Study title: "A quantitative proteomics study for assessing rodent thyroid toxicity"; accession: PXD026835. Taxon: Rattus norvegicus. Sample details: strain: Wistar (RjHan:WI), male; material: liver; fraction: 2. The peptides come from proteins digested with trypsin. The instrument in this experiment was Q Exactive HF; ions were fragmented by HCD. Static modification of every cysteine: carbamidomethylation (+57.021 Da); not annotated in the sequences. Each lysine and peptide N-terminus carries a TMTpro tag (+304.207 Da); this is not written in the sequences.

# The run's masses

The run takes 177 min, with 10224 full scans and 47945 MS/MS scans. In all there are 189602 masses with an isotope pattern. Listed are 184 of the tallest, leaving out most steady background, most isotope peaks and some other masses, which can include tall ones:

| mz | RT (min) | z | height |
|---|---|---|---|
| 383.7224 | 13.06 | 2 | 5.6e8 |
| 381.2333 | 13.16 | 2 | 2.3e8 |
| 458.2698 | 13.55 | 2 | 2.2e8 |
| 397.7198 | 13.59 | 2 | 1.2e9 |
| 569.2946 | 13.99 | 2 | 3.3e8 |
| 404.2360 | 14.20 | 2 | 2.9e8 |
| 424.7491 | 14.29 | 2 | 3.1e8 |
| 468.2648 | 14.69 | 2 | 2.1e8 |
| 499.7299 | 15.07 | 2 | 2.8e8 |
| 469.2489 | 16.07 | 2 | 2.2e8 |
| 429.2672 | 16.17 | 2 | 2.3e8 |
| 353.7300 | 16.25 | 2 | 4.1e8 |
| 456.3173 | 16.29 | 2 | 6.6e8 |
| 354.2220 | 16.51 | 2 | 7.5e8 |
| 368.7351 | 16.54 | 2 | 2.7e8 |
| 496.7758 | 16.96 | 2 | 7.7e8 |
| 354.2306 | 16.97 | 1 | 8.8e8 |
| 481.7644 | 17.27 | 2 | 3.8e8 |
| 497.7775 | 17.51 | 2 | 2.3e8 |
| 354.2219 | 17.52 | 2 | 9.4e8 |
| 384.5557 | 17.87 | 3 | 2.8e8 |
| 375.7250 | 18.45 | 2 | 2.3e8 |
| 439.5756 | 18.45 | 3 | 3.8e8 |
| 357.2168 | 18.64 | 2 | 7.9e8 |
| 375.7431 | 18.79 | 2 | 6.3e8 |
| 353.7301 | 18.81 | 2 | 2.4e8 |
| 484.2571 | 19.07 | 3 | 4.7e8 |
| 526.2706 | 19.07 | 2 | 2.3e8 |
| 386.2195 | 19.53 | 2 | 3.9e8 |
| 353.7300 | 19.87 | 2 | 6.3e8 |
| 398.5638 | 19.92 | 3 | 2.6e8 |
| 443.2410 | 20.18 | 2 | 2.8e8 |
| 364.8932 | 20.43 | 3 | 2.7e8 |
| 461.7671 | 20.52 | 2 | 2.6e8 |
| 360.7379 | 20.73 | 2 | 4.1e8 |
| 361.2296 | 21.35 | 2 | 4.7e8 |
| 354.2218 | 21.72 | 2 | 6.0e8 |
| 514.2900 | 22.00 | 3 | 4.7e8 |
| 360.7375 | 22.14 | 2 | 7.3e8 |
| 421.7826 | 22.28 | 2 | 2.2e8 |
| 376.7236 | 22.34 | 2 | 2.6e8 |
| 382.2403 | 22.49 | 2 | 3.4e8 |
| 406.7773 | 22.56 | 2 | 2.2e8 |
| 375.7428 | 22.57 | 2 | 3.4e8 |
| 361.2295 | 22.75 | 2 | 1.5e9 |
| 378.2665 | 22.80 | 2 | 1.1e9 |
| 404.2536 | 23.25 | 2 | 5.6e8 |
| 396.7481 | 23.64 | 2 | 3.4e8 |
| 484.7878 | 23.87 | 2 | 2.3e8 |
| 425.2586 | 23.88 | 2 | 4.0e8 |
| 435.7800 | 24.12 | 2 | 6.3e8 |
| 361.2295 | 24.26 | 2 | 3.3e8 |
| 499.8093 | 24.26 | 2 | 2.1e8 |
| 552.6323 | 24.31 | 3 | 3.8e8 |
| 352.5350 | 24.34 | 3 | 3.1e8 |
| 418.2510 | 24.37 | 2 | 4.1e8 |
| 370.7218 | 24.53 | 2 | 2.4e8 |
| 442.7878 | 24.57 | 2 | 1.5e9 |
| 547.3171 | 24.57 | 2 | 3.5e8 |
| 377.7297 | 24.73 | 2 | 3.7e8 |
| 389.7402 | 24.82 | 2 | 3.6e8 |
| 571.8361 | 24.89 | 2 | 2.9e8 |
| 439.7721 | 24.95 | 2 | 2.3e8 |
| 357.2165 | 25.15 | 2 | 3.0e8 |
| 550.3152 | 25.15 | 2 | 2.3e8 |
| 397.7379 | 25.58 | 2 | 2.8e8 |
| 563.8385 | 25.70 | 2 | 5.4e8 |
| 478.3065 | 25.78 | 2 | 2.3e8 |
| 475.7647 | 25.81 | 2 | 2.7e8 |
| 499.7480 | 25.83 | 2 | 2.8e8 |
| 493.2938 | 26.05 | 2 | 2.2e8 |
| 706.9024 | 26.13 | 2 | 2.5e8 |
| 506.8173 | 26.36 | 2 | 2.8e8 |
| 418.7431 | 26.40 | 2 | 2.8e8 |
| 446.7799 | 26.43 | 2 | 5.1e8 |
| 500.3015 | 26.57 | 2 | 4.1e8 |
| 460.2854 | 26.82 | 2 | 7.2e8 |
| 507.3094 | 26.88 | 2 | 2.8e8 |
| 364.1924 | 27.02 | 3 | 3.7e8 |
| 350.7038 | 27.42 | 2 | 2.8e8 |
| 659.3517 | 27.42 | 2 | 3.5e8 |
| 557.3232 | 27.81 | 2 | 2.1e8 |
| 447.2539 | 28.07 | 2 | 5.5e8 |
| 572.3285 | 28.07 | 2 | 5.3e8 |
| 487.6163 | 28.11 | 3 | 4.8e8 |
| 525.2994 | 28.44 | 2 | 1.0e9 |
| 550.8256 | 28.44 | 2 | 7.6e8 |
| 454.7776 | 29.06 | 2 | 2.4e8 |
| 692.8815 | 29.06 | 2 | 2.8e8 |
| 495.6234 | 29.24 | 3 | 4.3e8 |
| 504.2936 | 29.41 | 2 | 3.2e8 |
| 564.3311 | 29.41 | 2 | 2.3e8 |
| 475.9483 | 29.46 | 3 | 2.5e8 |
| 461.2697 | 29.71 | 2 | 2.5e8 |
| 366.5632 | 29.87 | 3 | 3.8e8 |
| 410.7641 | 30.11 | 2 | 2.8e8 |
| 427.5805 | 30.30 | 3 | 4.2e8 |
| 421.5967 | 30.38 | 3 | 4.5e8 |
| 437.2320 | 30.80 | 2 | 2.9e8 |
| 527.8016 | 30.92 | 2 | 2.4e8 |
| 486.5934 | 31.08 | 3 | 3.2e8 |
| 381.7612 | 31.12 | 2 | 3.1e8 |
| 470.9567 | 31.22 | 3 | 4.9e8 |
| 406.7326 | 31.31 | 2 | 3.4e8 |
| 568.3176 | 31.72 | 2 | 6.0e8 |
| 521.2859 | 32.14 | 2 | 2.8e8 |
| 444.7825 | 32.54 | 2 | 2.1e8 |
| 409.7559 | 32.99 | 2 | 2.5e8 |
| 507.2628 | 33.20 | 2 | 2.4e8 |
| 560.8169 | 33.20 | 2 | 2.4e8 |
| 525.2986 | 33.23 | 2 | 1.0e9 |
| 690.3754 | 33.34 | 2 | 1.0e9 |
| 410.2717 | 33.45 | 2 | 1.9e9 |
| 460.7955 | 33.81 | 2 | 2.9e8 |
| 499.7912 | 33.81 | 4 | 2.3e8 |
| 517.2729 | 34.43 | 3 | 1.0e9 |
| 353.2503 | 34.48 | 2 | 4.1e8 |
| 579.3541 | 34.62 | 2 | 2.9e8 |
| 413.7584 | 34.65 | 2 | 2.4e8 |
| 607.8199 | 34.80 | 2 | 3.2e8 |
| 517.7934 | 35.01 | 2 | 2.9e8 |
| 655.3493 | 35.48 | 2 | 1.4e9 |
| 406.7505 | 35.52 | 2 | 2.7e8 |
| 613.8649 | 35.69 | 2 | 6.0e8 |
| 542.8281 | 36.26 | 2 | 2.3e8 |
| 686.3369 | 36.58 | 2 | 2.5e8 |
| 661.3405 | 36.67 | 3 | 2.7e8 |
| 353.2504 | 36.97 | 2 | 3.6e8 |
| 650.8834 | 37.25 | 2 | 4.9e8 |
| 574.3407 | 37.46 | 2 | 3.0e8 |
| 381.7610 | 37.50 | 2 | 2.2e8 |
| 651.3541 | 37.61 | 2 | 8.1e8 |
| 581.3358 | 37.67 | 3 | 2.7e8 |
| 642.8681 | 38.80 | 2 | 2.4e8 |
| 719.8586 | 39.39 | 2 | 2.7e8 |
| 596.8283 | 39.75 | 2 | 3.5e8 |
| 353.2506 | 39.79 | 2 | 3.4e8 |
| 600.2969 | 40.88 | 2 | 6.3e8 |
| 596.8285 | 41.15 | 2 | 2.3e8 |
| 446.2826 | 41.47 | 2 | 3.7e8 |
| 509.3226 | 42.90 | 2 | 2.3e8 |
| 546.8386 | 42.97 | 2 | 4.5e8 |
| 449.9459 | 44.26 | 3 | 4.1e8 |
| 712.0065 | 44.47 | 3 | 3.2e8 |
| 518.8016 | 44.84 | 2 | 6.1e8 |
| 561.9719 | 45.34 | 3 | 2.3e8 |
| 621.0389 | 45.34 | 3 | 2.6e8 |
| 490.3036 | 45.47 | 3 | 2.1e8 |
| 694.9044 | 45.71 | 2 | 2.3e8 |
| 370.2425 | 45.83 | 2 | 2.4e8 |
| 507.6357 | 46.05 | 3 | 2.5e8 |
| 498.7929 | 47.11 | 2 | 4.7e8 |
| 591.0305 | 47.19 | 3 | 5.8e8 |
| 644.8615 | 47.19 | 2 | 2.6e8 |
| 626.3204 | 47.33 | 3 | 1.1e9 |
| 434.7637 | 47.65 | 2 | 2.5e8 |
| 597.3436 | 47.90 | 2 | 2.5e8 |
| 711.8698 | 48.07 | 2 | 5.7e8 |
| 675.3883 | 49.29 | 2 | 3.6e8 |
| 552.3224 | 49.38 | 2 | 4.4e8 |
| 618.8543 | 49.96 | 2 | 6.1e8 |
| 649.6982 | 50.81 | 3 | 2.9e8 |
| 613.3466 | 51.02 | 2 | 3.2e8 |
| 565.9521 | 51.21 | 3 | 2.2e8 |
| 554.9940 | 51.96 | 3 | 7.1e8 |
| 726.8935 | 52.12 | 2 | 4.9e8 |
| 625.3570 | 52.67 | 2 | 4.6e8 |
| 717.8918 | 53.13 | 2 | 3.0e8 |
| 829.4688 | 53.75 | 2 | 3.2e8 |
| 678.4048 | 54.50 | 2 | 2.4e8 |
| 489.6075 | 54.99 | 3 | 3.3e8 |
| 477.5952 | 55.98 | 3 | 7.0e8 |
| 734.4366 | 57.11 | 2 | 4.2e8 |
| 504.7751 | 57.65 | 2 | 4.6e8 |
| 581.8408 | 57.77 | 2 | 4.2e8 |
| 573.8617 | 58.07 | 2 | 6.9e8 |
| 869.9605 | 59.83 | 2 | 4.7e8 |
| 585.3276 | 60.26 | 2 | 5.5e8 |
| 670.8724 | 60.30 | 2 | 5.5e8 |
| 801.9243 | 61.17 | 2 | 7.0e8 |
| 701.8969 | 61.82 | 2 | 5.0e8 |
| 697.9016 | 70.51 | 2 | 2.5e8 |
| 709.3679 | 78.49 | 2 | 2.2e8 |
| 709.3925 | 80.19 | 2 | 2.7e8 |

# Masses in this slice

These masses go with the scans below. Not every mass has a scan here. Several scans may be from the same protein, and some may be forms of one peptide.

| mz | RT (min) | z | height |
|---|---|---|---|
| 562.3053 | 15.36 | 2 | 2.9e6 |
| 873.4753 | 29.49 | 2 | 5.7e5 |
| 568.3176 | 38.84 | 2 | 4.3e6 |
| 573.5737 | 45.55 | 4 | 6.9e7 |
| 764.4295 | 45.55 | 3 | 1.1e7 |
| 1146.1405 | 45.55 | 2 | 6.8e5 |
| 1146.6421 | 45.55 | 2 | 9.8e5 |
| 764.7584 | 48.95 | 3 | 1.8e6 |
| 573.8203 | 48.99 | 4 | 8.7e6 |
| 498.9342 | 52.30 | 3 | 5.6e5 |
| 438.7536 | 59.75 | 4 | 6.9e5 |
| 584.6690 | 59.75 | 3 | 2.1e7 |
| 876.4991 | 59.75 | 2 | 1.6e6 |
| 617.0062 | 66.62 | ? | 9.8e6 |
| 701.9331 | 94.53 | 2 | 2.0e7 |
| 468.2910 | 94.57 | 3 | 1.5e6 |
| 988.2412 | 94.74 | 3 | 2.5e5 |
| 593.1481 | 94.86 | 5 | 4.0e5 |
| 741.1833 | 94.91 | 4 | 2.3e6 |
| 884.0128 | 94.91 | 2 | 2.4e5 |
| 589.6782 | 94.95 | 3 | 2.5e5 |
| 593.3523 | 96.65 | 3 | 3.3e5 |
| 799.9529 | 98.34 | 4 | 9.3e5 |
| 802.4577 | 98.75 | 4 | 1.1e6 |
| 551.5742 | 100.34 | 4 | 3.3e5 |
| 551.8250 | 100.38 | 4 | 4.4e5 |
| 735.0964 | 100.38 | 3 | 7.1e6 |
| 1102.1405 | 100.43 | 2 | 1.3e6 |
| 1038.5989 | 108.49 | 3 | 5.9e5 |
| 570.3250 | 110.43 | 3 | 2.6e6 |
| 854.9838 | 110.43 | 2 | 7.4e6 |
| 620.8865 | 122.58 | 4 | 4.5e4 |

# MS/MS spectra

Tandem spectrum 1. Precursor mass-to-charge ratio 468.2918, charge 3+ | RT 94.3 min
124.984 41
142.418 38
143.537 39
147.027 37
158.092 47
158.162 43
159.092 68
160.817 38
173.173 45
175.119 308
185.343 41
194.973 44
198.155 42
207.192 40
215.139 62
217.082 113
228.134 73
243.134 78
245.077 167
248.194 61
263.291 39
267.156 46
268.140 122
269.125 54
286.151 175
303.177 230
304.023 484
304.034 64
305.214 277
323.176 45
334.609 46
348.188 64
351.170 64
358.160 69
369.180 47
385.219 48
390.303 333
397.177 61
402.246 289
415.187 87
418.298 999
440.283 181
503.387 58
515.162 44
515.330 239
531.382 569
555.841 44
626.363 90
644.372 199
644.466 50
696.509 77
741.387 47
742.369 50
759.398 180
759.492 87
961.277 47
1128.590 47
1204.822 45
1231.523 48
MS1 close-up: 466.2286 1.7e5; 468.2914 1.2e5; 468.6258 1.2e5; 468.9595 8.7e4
Top hit: IILDELVQR
Confidence: confident
Close rivals: n/a
Source protein: UDP-glucuronosyltransferase 2B2 (Ugt2b, P08541) (or a close relative)
Marked peaks: 418.298 is b(1); 531.382 is b(2); 390.303 is a(1); 175.119 is y(1); 402.246 is y(3); 305.214 is tag ion; 515.330 is y(4); 303.177 is y(2); 644.372 is y(5); 759.398 is y(6); 286.151 is y(2)-NH3; 245.077 is int(DE); 217.082 is int(DE-CO); 626.363 is y(5)-H2O; 759.492 is b(4); 243.134 is int(EL); 228.134 is int(VQ); 358.160 is int(LDE); 215.139 is int(EL-CO); 503.387 is a(2); 644.466 is b(3); 742.369 is y(6)-NH3; 385.219 is y(3)-NH3; 741.387 is y(6)-H2O; 158.092 is y(1)-NH3

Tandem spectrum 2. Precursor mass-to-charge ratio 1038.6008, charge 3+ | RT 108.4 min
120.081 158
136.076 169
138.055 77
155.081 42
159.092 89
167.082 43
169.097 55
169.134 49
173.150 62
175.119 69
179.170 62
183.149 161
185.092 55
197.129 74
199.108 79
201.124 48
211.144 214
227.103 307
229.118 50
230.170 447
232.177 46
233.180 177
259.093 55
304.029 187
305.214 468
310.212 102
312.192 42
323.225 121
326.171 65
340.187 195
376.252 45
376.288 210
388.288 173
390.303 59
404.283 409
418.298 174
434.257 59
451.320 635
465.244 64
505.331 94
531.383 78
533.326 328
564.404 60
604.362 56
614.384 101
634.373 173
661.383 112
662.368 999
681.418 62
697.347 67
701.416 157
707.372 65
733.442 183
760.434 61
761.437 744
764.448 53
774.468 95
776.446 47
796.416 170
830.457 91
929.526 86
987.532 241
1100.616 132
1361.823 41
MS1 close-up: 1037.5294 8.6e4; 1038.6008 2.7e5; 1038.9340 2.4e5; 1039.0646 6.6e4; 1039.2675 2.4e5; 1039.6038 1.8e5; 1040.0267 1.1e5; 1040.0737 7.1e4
Top hit: VEEVPELPLVVEDKVESYK
Confidence: confident
Close rivals: n/a
Source protein: Large ribosomal subunit protein uL4 (Rpl4, P50878)
Marked peaks: 662.368 is b(3); 761.437 is b(4); 451.320 is y(1); 305.214 is tag ion; 404.283 is b(1); 533.326 is b(2); 227.103 is int(PE); 987.532 is b(6); 211.144 is int(LP); 376.288 is a(1); 340.187 is int(PEL); 733.442 is a(4); 634.373 is a(3); 136.076 is immonium Y; 183.149 is int(LP-CO); 701.416 is y(3); 1100.616 is b(7); 310.212 is int(PLV); 614.384 is y(2); 505.331 is a(2); 830.457 is y(4); 929.526 is y(5); 199.108 is int(PE-CO); 197.129 is int(VP); 326.171 is int(EVP); 681.418 is y(6) 2+; 259.093 is int(EE); 229.118 is int(EV); 169.134 is int(VP-CO); 201.124 is int(EV-CO); 776.446 is int(VEDK); 1361.823 is y(6)

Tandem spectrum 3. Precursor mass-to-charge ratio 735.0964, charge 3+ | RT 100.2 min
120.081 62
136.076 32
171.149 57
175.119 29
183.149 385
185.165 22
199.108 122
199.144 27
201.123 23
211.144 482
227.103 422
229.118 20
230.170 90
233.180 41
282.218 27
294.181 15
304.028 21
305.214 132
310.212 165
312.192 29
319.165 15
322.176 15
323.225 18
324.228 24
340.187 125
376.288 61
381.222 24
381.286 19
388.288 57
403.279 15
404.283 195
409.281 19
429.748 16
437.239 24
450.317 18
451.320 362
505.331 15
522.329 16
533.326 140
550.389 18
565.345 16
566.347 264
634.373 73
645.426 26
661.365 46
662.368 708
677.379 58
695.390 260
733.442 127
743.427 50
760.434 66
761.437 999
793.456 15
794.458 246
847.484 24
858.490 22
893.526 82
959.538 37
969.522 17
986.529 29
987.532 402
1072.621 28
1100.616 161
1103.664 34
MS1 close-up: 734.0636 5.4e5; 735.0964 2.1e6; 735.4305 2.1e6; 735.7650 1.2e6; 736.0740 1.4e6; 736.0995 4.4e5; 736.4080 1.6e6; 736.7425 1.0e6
Against scan 2, this peptide measures about 910.51 Da lighter. The peaks in common include that scan's b(1), b(2), b(3), b(4), b(6), b(7) and y(1).
Top hit: VEEVPELPLVVEDK
Confidence: confident
Close rivals: n/a
Source protein: Large ribosomal subunit protein uL4 (Rpl4, P50878)
Marked peaks: 761.437 is b(4); 662.368 is b(3); 211.144 is int(LP); 227.103 is int(PE); 987.532 is b(6); 183.149 is int(LP-CO); 451.320 is y(1); 566.347 is y(2); 695.390 is y(3); 794.458 is y(4); 404.283 is b(1); 310.212 is int(PLV); 1100.616 is b(7); 533.326 is b(2); 305.214 is tag ion; 733.442 is a(4); 340.187 is int(PEL); 199.108 is int(PE-CO); 893.526 is y(5); 634.373 is a(3); 376.288 is a(1); 677.379 is y(3)-H2O; 171.149 is int(VV-CO); 743.427 is b(4)-H2O; 959.538 is a(6); 1103.664 is y(7); 1072.621 is a(7); 199.144 is int(VV); 437.239 is int(PELP); 324.228 is int(LPL); 201.123 is int(EV-CO); 858.490 is b(5); 229.118 is int(EV); 409.281 is int(PLVV); 969.522 is b(6)-H2O; 322.176 is int(PEL-H2O); 505.331 is a(2)

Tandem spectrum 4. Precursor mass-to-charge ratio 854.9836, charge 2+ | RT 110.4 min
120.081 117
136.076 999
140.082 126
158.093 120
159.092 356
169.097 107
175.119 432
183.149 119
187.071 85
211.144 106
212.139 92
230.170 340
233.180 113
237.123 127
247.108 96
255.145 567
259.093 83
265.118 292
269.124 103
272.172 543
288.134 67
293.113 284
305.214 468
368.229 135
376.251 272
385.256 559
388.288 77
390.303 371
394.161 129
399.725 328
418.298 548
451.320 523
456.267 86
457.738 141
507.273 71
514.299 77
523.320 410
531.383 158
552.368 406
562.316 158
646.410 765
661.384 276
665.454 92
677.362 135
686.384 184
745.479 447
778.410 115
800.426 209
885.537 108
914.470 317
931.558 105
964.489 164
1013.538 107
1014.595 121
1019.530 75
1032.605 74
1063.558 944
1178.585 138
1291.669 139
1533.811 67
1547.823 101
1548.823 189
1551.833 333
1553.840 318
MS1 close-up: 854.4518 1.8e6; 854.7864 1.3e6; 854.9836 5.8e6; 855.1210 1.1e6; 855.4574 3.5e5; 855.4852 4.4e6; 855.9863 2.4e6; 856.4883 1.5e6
Top hit: LLDVWTYELPR
Confidence: confident
Close rivals: n/a
Source protein: UDP-glucuronosyltransferase 2B2 (Ugt2b, P08541)
Marked peaks: 136.076 is immonium Y; 1063.558 is y(8); 646.410 is b(3); 255.145 is y(2)-NH3; 385.256 is y(3); 418.298 is b(1); 272.172 is y(2); 305.214 is tag ion; 745.479 is b(4); 175.119 is y(1); 390.303 is a(1); 159.092 is immonium W; 265.118 is int(TY); 293.113 is int(YE); 964.489 is y(7); 531.383 is b(2); 1291.669 is y(10); 1178.585 is y(9); 368.229 is y(3)-NH3; 677.362 is y(5); 394.161 is int(TYE); 237.123 is int(TY-CO); 1014.595 is b(6)-H2O; 158.093 is y(1)-NH3; 183.149 is int(LP-CO); 778.410 is y(6); 211.144 is int(LP); 931.558 is b(5); 247.108 is int(TY-H2O); 514.299 is y(4); 1032.605 is b(6); 288.134 is int(WT)

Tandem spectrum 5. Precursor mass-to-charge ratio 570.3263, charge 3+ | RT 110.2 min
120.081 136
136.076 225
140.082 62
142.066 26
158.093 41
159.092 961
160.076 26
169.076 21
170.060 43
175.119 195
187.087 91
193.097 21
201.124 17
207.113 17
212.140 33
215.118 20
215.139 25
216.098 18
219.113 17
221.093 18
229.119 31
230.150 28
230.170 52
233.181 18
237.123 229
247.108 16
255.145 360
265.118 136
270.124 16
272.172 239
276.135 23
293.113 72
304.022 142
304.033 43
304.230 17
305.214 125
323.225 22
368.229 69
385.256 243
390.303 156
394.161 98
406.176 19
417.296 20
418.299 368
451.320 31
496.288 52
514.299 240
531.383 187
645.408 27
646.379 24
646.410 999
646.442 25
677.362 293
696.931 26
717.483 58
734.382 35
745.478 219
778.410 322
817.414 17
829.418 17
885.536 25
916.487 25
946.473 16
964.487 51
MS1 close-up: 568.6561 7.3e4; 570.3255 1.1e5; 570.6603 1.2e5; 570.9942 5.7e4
Same neutral mass as scan 4, at another charge and at about the same time. The peaks in common include that scan's b(4), y(1), y(2), y(3), y(4), y(5), y(6) and y(7).
Top hit: LLDVWTYELPR
Confidence: confident
Close rivals: n/a
Source protein: UDP-glucuronosyltransferase 2B2 (Ugt2b, P08541)
Marked peaks: 646.410 is b(3); 159.092 is immonium W; 418.299 is b(1); 255.145 is y(2)-NH3; 778.410 is y(6); 677.362 is y(5); 385.256 is y(3); 514.299 is y(4); 272.172 is y(2); 237.123 is int(TY-CO); 136.076 is immonium Y; 745.478 is b(4); 175.119 is y(1); 531.383 is b(2); 390.303 is a(1); 265.118 is int(TY); 305.214 is tag ion; 394.161 is int(TYE); 293.113 is int(YE); 368.229 is y(3)-NH3; 717.483 is a(4); 496.288 is y(4)-H2O; 964.487 is y(7); 158.093 is y(1)-NH3; 229.119 is int(LD); 201.124 is int(LD-CO); 247.108 is int(TY-H2O); 946.473 is y(7)-H2O

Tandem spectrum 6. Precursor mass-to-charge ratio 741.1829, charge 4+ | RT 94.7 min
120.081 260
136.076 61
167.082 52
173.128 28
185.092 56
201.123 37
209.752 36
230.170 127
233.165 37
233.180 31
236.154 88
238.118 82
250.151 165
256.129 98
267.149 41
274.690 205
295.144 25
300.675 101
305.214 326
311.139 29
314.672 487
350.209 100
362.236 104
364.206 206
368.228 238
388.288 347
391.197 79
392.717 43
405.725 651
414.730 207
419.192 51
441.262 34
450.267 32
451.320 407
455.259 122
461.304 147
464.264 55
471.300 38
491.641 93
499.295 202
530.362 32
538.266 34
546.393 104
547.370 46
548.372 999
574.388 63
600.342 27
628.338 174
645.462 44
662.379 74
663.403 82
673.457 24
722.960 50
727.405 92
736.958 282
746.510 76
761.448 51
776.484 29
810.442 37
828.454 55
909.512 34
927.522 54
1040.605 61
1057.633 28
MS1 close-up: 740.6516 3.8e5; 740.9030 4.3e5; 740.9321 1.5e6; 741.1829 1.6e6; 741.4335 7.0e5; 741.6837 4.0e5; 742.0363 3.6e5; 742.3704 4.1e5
Top hit: GHEVTVLKPSAYFFLDPK isolated at M+1
Confidence: confident
Close rivals: n/a
Source protein: UDP-glucuronosyltransferase 2B2 (Ugt2b, P08541)
Marked peaks: 548.372 is y(2); 405.725 is b(5)-H2O 2+; 314.672 is b(3) 2+; 451.320 is y(1); 305.214 is tag ion; 736.958 is b(8) 2+; 120.081 is immonium F; 414.730 is b(5) 2+; 364.206 is b(4) 2+; 274.690 is y(2) 2+; 499.295 is b(2); 628.338 is b(3); 250.151 is b(2) 2+; 455.259 is b(6)-H2O 2+; 546.393 is int(LK); 362.236 is b(1); 256.129 is int(PSA); 491.641 is b(8) 3+; 727.405 is b(4); 238.118 is int(PSA-H2O); 663.403 is y(3); 746.510 is int(TVLK); 136.076 is immonium Y; 1040.605 is b(7); 185.092 is int(PS); 828.454 is b(5); 464.264 is b(6) 2+; 927.522 is b(6); 167.082 is int(PS-H2O); 419.192 is int(PSAY); 645.462 is int(VLK); 267.149 is int(FF-CO); 471.300 is a(2); 201.123 is int(VT); 810.442 is b(5)-H2O; 909.512 is b(6)-H2O; 530.362 is y(2)-H2O; 776.484 is y(4); 311.139 is int(YF); 173.128 is int(VT-CO); 600.342 is a(3); 295.144 is int(FF)

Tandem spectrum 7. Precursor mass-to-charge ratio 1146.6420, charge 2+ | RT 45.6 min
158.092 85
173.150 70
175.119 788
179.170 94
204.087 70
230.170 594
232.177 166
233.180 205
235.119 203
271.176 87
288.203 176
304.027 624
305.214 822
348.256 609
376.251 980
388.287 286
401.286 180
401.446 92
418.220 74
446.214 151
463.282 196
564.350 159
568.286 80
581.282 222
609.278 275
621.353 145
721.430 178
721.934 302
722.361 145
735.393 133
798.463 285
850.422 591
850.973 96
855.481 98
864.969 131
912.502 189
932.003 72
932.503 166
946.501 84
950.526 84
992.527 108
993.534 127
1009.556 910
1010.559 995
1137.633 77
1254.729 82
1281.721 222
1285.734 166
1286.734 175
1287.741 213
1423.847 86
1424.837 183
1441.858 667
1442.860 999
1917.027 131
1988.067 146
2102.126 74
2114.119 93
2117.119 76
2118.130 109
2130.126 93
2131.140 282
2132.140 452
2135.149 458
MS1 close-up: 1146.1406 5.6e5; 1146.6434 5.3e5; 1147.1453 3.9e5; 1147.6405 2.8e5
Top hit: ASGTNDKPGGPHYILR isolated at M+1
Confidence: confident
Close rivals: n/a
Source protein: Multifunctional fusion protein (Aldh4a1, B4F768)
Marked peaks: 1442.860 is y(10) 13C; 1010.559 is y(9) 13C; 376.251 is b(1); 1009.556 is y(9); 305.214 is tag ion; 175.119 is y(1); 1441.858 is y(10); 348.256 is a(1); 850.422 is b(6); 721.934 is y(10) 2+ 13C; 798.463 is y(6); 609.278 is int(PGGPHY); 235.119 is int(PH); 463.282 is b(2); 912.502 is y(8); 1424.837 is y(10)-NH3; 401.286 is y(3); 721.430 is y(10) 2+; 288.203 is y(2); 564.350 is y(4); 446.214 is int(PGGPH); 621.353 is b(4); 735.393 is b(5); 993.534 is b(14)-H2O 2+; 992.527 is y(9)-NH3; 855.481 is y(7); 271.176 is y(2)-NH3; 158.092 is y(1)-NH3; 1137.633 is p-NH3 2+

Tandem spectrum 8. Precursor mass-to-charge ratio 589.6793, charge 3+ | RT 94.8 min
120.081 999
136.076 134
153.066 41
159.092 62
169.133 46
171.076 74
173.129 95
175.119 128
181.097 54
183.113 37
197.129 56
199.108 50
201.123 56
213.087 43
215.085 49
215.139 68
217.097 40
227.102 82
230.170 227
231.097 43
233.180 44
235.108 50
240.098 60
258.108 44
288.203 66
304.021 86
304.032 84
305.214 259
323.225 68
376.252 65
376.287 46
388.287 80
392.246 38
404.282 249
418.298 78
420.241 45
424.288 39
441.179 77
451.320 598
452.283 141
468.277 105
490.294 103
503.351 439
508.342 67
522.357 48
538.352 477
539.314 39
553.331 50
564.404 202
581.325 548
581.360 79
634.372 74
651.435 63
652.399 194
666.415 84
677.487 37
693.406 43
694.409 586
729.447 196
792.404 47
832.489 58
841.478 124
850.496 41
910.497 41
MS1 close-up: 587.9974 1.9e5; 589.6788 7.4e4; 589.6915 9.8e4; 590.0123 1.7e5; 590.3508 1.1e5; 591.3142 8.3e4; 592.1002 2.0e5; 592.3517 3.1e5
Top hit: FEIFSTSISK
Confidence: confident
Close rivals: n/a
Source protein: UDP-glucuronosyltransferase 2B2 (Ugt2b, P08541)
Marked peaks: 120.081 is immonium F; 451.320 is y(1); 694.409 is b(3); 581.325 is b(2); 538.352 is y(2); 305.214 is tag ion; 452.283 is b(1); 841.478 is b(4); 173.129 is int(SI-CO); 666.415 is a(3); 651.435 is y(3); 201.123 is int(SI); 235.108 is int(FS); 553.331 is a(2); 910.497 is b(5)-H2O; 217.097 is int(FS-H2O); 424.288 is a(1); 183.113 is int(SI-H2O)

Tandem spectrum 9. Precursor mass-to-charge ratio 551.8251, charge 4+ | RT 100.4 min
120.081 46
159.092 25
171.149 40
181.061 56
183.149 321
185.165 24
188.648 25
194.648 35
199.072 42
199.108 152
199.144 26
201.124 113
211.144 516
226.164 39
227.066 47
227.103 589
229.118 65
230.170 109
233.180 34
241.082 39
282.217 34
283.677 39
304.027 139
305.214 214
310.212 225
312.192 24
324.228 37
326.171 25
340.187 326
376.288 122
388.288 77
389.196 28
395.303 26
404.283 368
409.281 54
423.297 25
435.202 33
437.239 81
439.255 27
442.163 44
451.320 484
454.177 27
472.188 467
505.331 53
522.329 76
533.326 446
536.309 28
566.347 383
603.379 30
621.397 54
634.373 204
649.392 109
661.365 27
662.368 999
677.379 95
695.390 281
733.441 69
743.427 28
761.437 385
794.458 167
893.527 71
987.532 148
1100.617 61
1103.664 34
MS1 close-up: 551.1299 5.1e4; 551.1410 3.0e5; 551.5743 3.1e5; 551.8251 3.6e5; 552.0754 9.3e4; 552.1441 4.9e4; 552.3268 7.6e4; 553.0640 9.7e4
Top hit: VEEVPELPLVVEDK isolated at M+1
Confidence: confident
Close rivals: n/a
Source protein: Large ribosomal subunit protein uL4 (Rpl4, P50878)
Marked peaks: 662.368 is b(3); 227.103 is int(PE); 211.144 is int(LP); 451.320 is y(1); 533.326 is b(2); 761.437 is b(4); 566.347 is y(2); 404.283 is b(1); 340.187 is int(PEL); 183.149 is int(LP-CO); 695.390 is y(3); 310.212 is int(PLV); 305.214 is tag ion; 634.373 is a(3); 794.458 is y(4); 199.108 is int(PE-CO); 987.532 is b(6); 376.288 is a(1); 201.124 is int(EV-CO); 649.392 is int(PELPLV); 677.379 is y(3)-H2O; 437.239 is int(PELP); 893.527 is y(5); 733.441 is a(4); 229.118 is int(EV); 1100.617 is b(7); 409.281 is int(PLVV); 505.331 is a(2); 171.149 is int(VV-CO); 226.164 is y(1) 2+; 283.677 is y(2) 2+; 324.228 is int(LPL); 1103.664 is y(7); 743.427 is b(4)-H2O; 439.255 is int(VPEL); 199.144 is int(VV); 326.171 is int(EVP); 423.297 is int(LPLV)

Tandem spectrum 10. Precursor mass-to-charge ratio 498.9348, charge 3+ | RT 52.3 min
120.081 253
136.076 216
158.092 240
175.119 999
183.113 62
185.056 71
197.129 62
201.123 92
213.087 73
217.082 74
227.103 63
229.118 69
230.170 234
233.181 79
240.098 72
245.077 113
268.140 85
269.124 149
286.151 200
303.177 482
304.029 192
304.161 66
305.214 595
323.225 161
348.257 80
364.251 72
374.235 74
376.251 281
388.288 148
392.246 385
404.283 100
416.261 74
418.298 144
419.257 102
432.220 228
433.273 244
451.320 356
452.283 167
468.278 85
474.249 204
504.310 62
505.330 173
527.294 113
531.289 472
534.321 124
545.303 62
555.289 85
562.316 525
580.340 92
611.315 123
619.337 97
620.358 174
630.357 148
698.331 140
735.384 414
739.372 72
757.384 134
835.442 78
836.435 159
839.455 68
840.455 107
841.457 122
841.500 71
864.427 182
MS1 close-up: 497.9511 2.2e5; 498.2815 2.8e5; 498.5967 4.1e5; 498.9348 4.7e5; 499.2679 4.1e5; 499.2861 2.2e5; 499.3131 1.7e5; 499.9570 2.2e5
Top hit: SIDDEVVEQR isolated at M+1
Confidence: fairly confident
Close rivals: n/a
Source protein: 5'-AMP-activated protein kinase catalytic subunit alpha-2 (Prkaa2, Q09137)
Marked peaks: 175.119 is y(1); 305.214 is tag ion; 303.177 is y(2); 531.289 is y(4); 735.384 is b(4); 392.246 is b(1); 158.092 is y(1)-NH3; 432.220 is y(3); 286.151 is y(2)-NH3; 864.427 is b(5); 620.358 is b(3); 505.330 is b(2); 836.435 is a(5); 630.357 is y(5); 364.251 is a(1)

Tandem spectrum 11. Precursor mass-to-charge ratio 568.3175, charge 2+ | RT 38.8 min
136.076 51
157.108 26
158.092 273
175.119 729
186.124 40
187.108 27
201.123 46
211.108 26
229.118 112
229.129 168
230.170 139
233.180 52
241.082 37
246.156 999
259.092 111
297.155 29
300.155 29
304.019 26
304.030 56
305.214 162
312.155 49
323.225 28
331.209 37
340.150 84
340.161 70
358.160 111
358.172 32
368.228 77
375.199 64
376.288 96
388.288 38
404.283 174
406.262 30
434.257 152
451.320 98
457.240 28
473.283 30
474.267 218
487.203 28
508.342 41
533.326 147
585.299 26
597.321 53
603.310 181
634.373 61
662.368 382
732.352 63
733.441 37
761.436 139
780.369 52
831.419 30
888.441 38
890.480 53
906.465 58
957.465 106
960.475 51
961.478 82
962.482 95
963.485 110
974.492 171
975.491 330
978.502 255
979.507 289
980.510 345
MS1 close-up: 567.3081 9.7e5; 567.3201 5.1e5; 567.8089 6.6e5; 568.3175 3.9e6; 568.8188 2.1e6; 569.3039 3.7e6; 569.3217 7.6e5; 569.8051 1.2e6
Top hit: VEEVEAR
Confidence: confident
Close rivals: n/a
Source protein: 5'-AMP-activated protein kinase catalytic subunit alpha-2 (Prkaa2, Q09137)
Marked peaks: 246.156 is y(2); 175.119 is y(1); 662.368 is b(3); 158.092 is y(1)-NH3; 474.267 is y(4); 603.310 is y(5); 404.283 is b(1); 229.129 is y(2)-NH3; 305.214 is tag ion; 533.326 is b(2); 761.436 is b(4); 229.118 is int(EV); 358.160 is int(EEV); 259.092 is int(EE); 376.288 is a(1); 340.150 is int(EEV-H2O); 375.199 is y(3); 732.352 is y(6); 634.373 is a(3); 890.480 is b(5); 201.123 is int(EV-CO); 733.441 is a(4); 241.082 is int(EE-H2O); 358.172 is y(3)-NH3; 300.155 is int(VEA); 457.240 is y(4)-NH3; 487.203 is int(EEVE); 211.108 is int(EV-H2O); 157.108 is y(1)-H2O; 585.299 is y(5)-H2O

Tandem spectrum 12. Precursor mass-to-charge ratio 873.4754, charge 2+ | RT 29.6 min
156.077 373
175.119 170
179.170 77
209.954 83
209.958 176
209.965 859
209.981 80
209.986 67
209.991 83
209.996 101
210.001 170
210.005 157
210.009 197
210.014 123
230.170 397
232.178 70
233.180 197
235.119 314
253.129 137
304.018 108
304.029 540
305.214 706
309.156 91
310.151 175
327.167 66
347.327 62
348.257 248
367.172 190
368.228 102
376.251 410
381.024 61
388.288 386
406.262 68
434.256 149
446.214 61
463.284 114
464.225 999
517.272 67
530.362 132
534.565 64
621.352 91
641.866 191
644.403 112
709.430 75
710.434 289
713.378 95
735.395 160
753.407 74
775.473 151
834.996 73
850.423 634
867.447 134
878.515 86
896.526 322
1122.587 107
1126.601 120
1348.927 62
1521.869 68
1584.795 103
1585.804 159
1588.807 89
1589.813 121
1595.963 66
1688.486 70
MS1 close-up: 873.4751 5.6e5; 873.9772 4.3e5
Top hit: ASGTNDKPGGPH
Confidence: confident
Close rivals: n/a
Source protein: Multifunctional fusion protein (Aldh4a1, B4F768)
Marked peaks: 464.225 is y(5); 305.214 is tag ion; 850.423 is b(6); 376.251 is b(1); 156.077 is y(1); 896.526 is y(6); 235.119 is y(2)-H2O; 348.257 is a(1); 641.866 is b(7) 2+; 367.172 is y(4); 310.151 is y(3); 735.395 is b(5); 253.129 is y(2); 463.284 is b(2); 644.403 is int(KPGG); 309.156 is int(PGGP); 621.352 is b(4)

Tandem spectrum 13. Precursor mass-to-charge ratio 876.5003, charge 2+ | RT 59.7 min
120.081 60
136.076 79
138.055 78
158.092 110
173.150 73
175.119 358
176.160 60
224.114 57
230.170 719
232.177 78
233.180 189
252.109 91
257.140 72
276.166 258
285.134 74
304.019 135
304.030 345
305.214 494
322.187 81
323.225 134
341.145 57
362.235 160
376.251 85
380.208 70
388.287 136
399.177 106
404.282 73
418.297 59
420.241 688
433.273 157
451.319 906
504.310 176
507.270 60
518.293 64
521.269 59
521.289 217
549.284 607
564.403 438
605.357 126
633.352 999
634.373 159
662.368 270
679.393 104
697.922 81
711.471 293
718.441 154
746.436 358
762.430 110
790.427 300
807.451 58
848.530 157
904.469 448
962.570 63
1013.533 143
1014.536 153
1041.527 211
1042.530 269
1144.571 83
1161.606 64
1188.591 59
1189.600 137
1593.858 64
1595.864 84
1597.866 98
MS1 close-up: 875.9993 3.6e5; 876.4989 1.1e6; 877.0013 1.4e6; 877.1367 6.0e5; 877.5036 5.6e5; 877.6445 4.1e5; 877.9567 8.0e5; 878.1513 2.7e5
Top hit: DELQNHFIK
Confidence: confident
Close rivals: n/a
Source protein: UDP-glucuronosyltransferase 2B2 (Ugt2b, P08541)
Marked peaks: 451.319 is y(1); 420.241 is b(1); 549.284 is b(2); 305.214 is tag ion; 904.469 is b(5); 564.403 is y(2); 790.427 is b(4); 711.471 is y(3); 662.368 is b(3); 1042.530 is b(6) 13C; 521.289 is a(2); 1041.527 is b(6); 634.373 is a(3); 848.530 is y(4); 1014.536 is a(6) 13C; 1013.533 is a(6); 762.430 is a(4); 399.177 is int(NHF); 962.570 is y(5); 120.081 is immonium F; 1188.591 is b(7); 521.269 is b(6) 2+

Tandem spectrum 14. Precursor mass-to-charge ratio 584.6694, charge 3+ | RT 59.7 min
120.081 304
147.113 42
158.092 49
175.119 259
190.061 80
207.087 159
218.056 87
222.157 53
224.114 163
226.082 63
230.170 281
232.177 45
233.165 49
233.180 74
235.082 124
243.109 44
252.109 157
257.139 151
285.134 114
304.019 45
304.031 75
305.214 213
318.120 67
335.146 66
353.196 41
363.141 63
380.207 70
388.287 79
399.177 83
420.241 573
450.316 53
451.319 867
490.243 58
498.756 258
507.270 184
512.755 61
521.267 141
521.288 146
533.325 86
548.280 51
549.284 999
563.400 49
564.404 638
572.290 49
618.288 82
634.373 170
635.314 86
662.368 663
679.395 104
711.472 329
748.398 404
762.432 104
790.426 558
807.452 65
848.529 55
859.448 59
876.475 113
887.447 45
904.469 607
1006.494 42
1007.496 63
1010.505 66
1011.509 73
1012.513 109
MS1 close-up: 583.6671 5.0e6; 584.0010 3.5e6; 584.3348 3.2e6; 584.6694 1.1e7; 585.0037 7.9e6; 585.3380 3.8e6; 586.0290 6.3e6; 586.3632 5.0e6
Same neutral mass as scan 13, in a different charge state and at about the same time. Shared peaks include scan 13's b(3), b(4), b(5), b(6) 2+, y(1), y(2), y(3) and y(4).
Top hit: DELQNHFIK
Confidence: confident
Close rivals: n/a
Source protein: UDP-glucuronosyltransferase 2B2 (Ugt2b, P08541)
Marked peaks: 549.284 is b(2); 451.319 is y(1); 662.368 is b(3); 564.404 is y(2); 904.469 is b(5); 420.241 is b(1); 790.426 is b(4); 711.472 is y(3); 120.081 is immonium F; 305.214 is tag ion; 634.373 is a(3); 224.114 is int(NH-CO); 252.109 is int(NH); 257.139 is int(HF-CO); 521.288 is a(2); 521.267 is b(6) 2+; 285.134 is int(HF); 876.475 is a(5); 762.432 is a(4); 399.177 is int(NHF); 512.755 is b(6)-NH3 2+; 848.529 is y(4); 887.447 is b(5)-NH3; 243.109 is int(QN)

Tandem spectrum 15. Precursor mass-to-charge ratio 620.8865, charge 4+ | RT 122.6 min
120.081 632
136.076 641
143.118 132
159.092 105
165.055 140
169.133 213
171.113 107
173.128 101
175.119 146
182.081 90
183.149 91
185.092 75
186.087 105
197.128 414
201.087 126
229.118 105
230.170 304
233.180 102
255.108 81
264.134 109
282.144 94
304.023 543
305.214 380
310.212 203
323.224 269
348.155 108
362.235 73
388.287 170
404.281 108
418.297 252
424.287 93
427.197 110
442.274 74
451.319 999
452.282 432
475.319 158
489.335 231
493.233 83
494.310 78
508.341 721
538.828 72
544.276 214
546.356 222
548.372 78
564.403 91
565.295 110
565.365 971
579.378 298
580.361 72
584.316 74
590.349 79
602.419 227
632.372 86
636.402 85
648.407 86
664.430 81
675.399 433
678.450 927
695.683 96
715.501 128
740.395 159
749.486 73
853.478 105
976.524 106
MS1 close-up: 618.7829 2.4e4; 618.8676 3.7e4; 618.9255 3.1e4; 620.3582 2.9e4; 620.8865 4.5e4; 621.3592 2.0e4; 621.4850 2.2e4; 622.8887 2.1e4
Top hit: FILPPSYVPVILSGLAGK isolated at M+1
Confidence: fairly confident
Close rivals: n/a
Source protein: UDP-glucuronosyltransferase 2B2 (Ugt2b, P08541)
Marked peaks: 451.319 is y(1); 565.365 is b(2); 678.450 is b(3); 508.341 is y(2); 136.076 is immonium Y; 120.081 is immonium F; 452.282 is b(1); 197.128 is int(VP); 305.214 is tag ion; 579.378 is y(3); 544.276 is int(PPSYV); 169.133 is int(VP-CO); 310.212 is int(PVI); 143.118 is int(GL-CO); 264.134 is int(PPS-H2O); 348.155 is int(PSY); 171.113 is int(GL); 282.144 is int(PPS); 424.287 is a(1); 185.092 is int(PS); 749.486 is y(5)

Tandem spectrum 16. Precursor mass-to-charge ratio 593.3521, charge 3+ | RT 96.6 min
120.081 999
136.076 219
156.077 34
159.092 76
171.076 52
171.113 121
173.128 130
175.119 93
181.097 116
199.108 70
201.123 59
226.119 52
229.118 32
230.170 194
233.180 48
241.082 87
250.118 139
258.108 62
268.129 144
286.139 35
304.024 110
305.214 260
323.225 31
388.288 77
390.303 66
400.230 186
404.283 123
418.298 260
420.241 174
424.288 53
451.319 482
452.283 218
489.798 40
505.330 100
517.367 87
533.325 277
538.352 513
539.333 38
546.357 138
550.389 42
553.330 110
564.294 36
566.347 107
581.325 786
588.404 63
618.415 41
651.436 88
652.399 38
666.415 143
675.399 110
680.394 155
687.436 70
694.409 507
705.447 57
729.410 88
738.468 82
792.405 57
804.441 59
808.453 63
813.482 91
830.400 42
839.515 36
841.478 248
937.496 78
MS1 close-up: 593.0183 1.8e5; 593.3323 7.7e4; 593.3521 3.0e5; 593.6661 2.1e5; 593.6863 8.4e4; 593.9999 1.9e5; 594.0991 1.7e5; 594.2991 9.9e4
Top hit: FEIFPTSISK isolated at M+1
Confidence: confident
Close rivals: n/a
Source protein: a variant or close relative of UDP-glucuronosyltransferase 2B2 (Ugt2b, P08541)
Marked peaks: 120.081 is immonium F; 581.325 is b(2); 538.352 is y(2); 694.409 is b(3); 451.319 is y(1); 305.214 is tag ion; 841.478 is b(4); 452.283 is b(1); 268.129 is int(PTS-H2O); 666.415 is a(3); 173.128 is int(SI-CO); 171.113 is int(PT-CO); 181.097 is int(PT-H2O); 553.330 is a(2); 813.482 is a(4); 651.436 is y(3); 738.468 is y(4); 199.108 is int(PT); 201.123 is int(SI); 424.288 is a(1); 839.515 is y(5); 286.139 is int(PTS)

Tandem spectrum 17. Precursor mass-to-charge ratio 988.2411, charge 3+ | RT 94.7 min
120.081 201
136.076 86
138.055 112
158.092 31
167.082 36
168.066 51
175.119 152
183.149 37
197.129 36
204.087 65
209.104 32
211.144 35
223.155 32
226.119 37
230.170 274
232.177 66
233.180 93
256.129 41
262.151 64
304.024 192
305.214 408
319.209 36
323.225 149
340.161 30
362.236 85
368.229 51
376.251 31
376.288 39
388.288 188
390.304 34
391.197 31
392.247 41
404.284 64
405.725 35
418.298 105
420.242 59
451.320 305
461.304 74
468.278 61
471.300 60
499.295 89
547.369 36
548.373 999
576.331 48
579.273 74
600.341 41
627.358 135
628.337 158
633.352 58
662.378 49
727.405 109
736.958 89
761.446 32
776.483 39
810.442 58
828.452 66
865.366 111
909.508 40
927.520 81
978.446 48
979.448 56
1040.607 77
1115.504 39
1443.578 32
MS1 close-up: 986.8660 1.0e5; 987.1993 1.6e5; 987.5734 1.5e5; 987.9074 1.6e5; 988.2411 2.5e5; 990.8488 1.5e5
Top hit: GHEVTVLKPSAYFFLDPK isolated at M+2
Confidence: confident
Close rivals: n/a
Source protein: UDP-glucuronosyltransferase 2B2 (Ugt2b, P08541)
Marked peaks: 548.373 is y(2); 305.214 is tag ion; 451.320 is y(1); 120.081 is immonium F; 628.337 is b(3); 727.405 is b(4); 499.295 is b(2); 736.958 is b(8) 2+; 136.076 is immonium Y; 362.236 is b(1); 927.520 is b(6); 1040.607 is b(7); 828.452 is b(5); 471.300 is a(2); 810.442 is b(5)-H2O; 600.341 is a(3); 256.129 is int(PSA); 909.508 is b(6)-H2O; 776.483 is y(4); 405.725 is b(5)-H2O 2+

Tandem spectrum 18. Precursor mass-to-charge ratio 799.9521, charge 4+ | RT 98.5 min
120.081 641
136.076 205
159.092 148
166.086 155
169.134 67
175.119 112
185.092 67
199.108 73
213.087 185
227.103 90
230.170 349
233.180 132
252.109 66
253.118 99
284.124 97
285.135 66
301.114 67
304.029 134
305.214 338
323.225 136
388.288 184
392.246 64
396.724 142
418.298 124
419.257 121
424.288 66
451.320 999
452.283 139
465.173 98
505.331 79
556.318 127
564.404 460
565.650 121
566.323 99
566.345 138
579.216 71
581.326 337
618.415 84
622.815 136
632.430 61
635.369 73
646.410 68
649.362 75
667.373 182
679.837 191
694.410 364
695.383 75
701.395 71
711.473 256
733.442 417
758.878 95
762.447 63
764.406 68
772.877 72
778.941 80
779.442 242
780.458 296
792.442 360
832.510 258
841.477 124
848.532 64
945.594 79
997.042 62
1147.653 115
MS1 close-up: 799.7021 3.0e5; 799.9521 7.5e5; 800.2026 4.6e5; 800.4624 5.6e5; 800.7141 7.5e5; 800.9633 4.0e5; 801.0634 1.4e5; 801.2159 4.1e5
Top hit: FEIFSTSISKDELQNHFIK isolated at M+1
Confidence: fairly confident
Close rivals: FEIFSTSISKDELQN(deam)HFIK (doubtful)
The extra dalton could be deamidation or an isotope peak.
Source protein: UDP-glucuronosyltransferase 2B2 (Ugt2b, P08541)
Marked peaks for the leading candidate: 451.320 is y(1); 120.081 is immonium F; 564.404 is y(2); 694.410 is b(3); 305.214 is tag ion; 581.326 is b(2); 711.473 is y(3); 452.283 is b(1); 841.477 is b(4); 635.369 is int(SKD); 764.406 is int(SKDE); 424.288 is a(1); 848.532 is y(4); 997.042 is b(12) 2+

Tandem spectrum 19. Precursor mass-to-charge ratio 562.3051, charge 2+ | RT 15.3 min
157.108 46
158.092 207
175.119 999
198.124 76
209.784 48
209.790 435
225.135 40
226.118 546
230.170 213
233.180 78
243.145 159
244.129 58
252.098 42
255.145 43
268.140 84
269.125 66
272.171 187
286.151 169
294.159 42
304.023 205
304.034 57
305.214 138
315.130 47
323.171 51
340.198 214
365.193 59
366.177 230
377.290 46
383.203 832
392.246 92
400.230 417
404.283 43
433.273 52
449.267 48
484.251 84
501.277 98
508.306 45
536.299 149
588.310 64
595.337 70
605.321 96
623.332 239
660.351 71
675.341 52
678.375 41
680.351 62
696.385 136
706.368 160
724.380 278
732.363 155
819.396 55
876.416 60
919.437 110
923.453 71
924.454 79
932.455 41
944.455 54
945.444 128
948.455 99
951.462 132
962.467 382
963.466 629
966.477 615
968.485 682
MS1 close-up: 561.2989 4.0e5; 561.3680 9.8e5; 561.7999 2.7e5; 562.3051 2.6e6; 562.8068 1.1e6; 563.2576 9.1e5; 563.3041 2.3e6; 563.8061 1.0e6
Top hit: SGSSTPQR
Confidence: confident
Close rivals: n/a
Source protein: 5'-AMP-activated protein kinase catalytic subunit alpha-2 (Prkaa2, Q09137)
Marked peaks: 175.119 is y(1); 383.203 is y(3)-NH3; 400.230 is y(3); 724.380 is b(5); 623.332 is b(4); 158.092 is y(1)-NH3; 286.151 is y(2)-NH3; 706.368 is b(5)-H2O; 732.363 is y(7); 536.299 is b(3); 305.214 is tag ion; 696.385 is a(5); 501.277 is y(4); 605.321 is b(4)-H2O; 392.246 is b(1); 484.251 is y(4)-NH3; 595.337 is a(4); 588.310 is y(5); 675.341 is y(6); 449.267 is b(2); 157.108 is y(1)-H2O; 508.306 is a(3); 932.455 is b(7)-NH3

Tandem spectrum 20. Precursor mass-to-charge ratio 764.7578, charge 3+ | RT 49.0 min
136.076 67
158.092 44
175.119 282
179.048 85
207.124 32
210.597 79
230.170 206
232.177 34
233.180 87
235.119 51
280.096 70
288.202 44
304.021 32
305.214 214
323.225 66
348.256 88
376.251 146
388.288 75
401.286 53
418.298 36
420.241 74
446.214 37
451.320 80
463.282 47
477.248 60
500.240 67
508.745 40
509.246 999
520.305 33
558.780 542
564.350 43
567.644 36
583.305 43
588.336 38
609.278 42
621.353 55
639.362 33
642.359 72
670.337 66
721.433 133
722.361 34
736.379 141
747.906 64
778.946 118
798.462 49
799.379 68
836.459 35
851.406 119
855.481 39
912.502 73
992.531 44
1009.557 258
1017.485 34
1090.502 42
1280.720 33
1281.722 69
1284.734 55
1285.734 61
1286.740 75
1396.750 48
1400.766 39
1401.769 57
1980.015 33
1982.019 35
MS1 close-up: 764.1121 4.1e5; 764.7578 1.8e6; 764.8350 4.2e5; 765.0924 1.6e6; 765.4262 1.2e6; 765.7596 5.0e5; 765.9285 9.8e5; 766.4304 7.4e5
Relative to scan 12, this peptide measures about 546.32 Da heavier. Recurring here: that scan's b(1), b(2) and b(4).
Top hit: ASGTN(deam)DKPGGPHYILR
Confidence: confident
Close rivals: n/a
Source protein: Multifunctional fusion protein (Aldh4a1, B4F768)
Marked peaks: 175.119 is y(1); 1009.557 is y(9); 305.214 is tag ion; 376.251 is b(1); 736.379 is b(5); 721.433 is y(10) 2+; 851.406 is b(6); 778.946 is y(11) 2+; 348.256 is a(1); 912.502 is y(8); 642.359 is b(7) 2+; 136.076 is immonium Y; 747.906 is b(10) 2+; 621.353 is b(4); 401.286 is y(3); 798.462 is y(6); 463.282 is b(2); 158.092 is y(1)-NH3; 288.202 is y(2); 992.531 is y(9)-NH3; 564.350 is y(4); 609.278 is int(PGGPHY); 855.481 is y(7); 446.214 is int(PGGPH); 836.459 is y(12) 2+; 520.305 is b(3)

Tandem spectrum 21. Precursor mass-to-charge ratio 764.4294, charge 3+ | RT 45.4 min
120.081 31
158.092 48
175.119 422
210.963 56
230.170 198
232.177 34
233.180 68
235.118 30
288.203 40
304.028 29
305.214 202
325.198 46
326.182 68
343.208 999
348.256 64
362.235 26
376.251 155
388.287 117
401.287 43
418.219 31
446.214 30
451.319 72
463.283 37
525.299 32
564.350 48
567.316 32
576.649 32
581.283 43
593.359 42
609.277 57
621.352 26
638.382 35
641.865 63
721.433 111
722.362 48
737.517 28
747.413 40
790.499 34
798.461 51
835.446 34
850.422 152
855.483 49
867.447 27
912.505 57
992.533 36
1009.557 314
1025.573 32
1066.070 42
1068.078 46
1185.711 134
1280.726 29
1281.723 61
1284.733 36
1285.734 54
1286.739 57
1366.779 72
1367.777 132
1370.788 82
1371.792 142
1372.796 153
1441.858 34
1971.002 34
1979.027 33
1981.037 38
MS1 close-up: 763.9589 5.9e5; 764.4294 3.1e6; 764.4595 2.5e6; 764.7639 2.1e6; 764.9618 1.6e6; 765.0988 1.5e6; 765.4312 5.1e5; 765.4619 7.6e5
Compared with scan 20, the neutral mass is about 0.99 Da lighter. Recurring here: scan 20's y(2), y(3), y(4), y(6), y(7), y(8), y(9) and y(10) 2+. Moved by the same mass, divided by the ion's charge: that scan's b(6) to 850.422, b(7) 2+ to 641.865, b(10) 2+ to 747.413.
Top hit: ASGTNDKPGGPHYILR
Confidence: confident
Close rivals: n/a
Source protein: Multifunctional fusion protein (Aldh4a1, B4F768)
Marked peaks: 175.119 is y(1); 1009.557 is y(9); 305.214 is tag ion; 376.251 is b(1); 850.422 is b(6); 721.433 is y(10) 2+; 348.256 is a(1); 641.865 is b(7) 2+; 912.505 is y(8); 609.277 is int(PGGPHY); 798.461 is y(6); 855.483 is y(7); 158.092 is y(1)-NH3; 564.350 is y(4); 401.287 is y(3); 593.359 is a(4); 747.413 is b(10) 2+; 288.203 is y(2); 463.283 is b(2); 992.533 is y(9)-NH3; 1441.858 is y(10); 446.214 is int(PGGPH); 621.352 is b(4)

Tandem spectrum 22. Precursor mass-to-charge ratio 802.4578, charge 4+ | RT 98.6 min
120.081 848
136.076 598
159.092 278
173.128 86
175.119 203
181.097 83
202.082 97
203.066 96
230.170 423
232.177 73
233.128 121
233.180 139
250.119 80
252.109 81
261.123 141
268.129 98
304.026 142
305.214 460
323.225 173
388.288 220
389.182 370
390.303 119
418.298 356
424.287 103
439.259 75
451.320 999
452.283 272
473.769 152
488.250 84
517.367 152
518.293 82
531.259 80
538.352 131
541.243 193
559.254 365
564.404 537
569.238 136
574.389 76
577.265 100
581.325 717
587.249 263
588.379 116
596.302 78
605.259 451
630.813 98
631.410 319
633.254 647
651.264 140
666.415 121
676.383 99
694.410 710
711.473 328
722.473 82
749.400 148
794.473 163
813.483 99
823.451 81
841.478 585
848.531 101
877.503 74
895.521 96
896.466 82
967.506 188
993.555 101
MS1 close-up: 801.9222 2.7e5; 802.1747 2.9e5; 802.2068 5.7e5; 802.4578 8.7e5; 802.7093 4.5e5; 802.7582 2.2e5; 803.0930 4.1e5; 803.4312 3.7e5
Top hit: FEIFPTSISKDELQNHFIK isolated at M+1
Confidence: fairly confident
Close rivals: n/a
Source protein: a variant or close relative of UDP-glucuronosyltransferase 2B2 (Ugt2b, P08541)
Marked peaks: 451.320 is y(1); 120.081 is immonium F; 581.325 is b(2); 694.410 is b(3); 841.478 is b(4); 564.404 is y(2); 305.214 is tag ion; 711.473 is y(3); 452.283 is b(1); 666.415 is a(3); 424.287 is a(1); 848.531 is y(4); 813.483 is a(4)

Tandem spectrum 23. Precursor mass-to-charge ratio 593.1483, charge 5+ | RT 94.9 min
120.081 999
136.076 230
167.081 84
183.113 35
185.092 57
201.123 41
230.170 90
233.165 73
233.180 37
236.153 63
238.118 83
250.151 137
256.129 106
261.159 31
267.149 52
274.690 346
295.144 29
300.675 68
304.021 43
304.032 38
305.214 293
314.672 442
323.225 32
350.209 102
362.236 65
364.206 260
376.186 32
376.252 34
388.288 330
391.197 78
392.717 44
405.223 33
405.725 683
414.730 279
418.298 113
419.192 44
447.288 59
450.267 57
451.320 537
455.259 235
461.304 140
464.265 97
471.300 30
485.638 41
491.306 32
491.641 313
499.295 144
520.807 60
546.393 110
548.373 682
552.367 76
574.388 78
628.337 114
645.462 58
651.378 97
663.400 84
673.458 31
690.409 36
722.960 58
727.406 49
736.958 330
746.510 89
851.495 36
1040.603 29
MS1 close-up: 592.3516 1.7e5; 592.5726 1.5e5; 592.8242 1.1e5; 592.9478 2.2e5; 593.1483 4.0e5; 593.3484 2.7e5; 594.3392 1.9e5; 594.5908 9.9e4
Top hit: GHEVTVLKPSAYFFLDPK isolated at M+1
Confidence: confident
Close rivals: n/a
Source protein: UDP-glucuronosyltransferase 2B2 (Ugt2b, P08541)
Marked peaks: 120.081 is immonium F; 405.725 is b(5)-H2O 2+; 548.373 is y(2); 451.320 is y(1); 314.672 is b(3) 2+; 274.690 is y(2) 2+; 736.958 is b(8) 2+; 491.641 is b(8) 3+; 305.214 is tag ion; 414.730 is b(5) 2+; 364.206 is b(4) 2+; 455.259 is b(6)-H2O 2+; 136.076 is immonium Y; 499.295 is b(2); 250.151 is b(2) 2+; 628.337 is b(3); 546.393 is int(LK); 256.129 is int(PSA); 464.265 is b(6) 2+; 746.510 is int(TVLK); 663.400 is y(3); 167.081 is int(PS-H2O); 238.118 is int(PSA-H2O); 233.165 is int(FL-CO); 362.236 is b(1); 520.807 is b(7) 2+; 645.462 is int(VLK); 185.092 is int(PS); 267.149 is int(FF-CO); 727.406 is b(4); 419.192 is int(PSAY); 201.123 is int(VT); 183.113 is int(VT-H2O); 376.186 is int(FLD); 261.159 is int(FL); 471.300 is a(2); 295.144 is int(FF); 1040.603 is b(7)

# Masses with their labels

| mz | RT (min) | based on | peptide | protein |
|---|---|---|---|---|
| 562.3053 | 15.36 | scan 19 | SGSSTPQR | Prkaa2 |
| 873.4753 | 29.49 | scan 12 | ASGTNDKPGGPH | Aldh4a1 |
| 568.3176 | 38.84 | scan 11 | VEEVEAR | Prkaa2 |
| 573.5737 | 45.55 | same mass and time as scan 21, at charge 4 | ASGTNDKPGGPHYILR | Aldh4a1 |
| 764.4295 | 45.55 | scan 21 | ASGTNDKPGGPHYILR | Aldh4a1 |
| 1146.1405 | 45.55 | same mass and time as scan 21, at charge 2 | ASGTNDKPGGPHYILR | Aldh4a1 |
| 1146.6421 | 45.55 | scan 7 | ASGTNDKPGGPHYILR isolated at M+1 | Aldh4a1 |
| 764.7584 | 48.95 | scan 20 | ASGTN(deam)DKPGGPHYILR | Aldh4a1 |
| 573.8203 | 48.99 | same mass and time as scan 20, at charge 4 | ASGTN(deam)DKPGGPHYILR | Aldh4a1 |
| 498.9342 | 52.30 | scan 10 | SIDDEVVEQR isolated at M+1 | Prkaa2 |
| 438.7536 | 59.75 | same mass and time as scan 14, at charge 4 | DELQNHFIK | Ugt2b |
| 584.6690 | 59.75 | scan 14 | DELQNHFIK | Ugt2b |
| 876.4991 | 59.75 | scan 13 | DELQNHFIK | Ugt2b |
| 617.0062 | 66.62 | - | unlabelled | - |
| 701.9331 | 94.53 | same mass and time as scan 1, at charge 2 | IILDELVQR | Ugt2b (or a close relative) |
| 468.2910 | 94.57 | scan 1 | IILDELVQR | Ugt2b (or a close relative) |
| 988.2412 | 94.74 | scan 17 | GHEVTVLKPSAYFFLDPK isolated at M+2 | Ugt2b |
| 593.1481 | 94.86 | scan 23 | GHEVTVLKPSAYFFLDPK isolated at M+1 | Ugt2b |
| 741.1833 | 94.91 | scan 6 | GHEVTVLKPSAYFFLDPK isolated at M+1 | Ugt2b |
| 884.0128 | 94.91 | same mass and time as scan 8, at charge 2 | FEIFSTSISK | Ugt2b |
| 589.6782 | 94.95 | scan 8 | FEIFSTSISK | Ugt2b |
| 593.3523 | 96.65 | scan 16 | FEIFPTSISK isolated at M+1 | a variant or close relative of Ugt2b |
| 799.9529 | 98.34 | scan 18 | FEIFSTSISKDELQNHFIK isolated at M+1 | Ugt2b |
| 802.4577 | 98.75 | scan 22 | FEIFPTSISKDELQNHFIK isolated at M+1 | a variant or close relative of Ugt2b |
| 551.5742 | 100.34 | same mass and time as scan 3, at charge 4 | VEEVPELPLVVEDK | Rpl4 |
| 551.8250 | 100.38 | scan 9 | VEEVPELPLVVEDK isolated at M+1 | Rpl4 |
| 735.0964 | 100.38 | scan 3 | VEEVPELPLVVEDK | Rpl4 |
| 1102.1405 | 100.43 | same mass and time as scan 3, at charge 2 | VEEVPELPLVVEDK | Rpl4 |
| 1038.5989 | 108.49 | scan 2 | VEEVPELPLVVEDKVESYK | Rpl4 |
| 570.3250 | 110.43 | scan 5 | LLDVWTYELPR | Ugt2b |
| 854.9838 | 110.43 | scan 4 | LLDVWTYELPR | Ugt2b |
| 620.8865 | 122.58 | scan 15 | FILPPSYVPVILSGLAGK isolated at M+1 | Ugt2b |

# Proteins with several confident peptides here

- Scans 1, 4, 5, 6, 8, 13, 14, 15, 16, 17, 18, 22 and 23: 9 peptides of UDP-glucuronosyltransferase 2B2 (Ugt2b, P08541) or of its close relatives.
- Scans 2, 3 and 9: 2 peptides of Large ribosomal subunit protein uL4 (Rpl4, P50878). These scans cover residues 144-162 of its 421 residues.
- Scans 7, 12, 20 and 21: 2 peptides of Multifunctional fusion protein (Aldh4a1, B4F768). These scans cover residues 534-549 of its 572 residues.
- Scans 10, 11 and 19: 3 peptides of 5'-AMP-activated protein kinase catalytic subunit alpha-2 (Prkaa2, Q09137). These scans cover residues 111-117 and 471-488 of its 552 residues.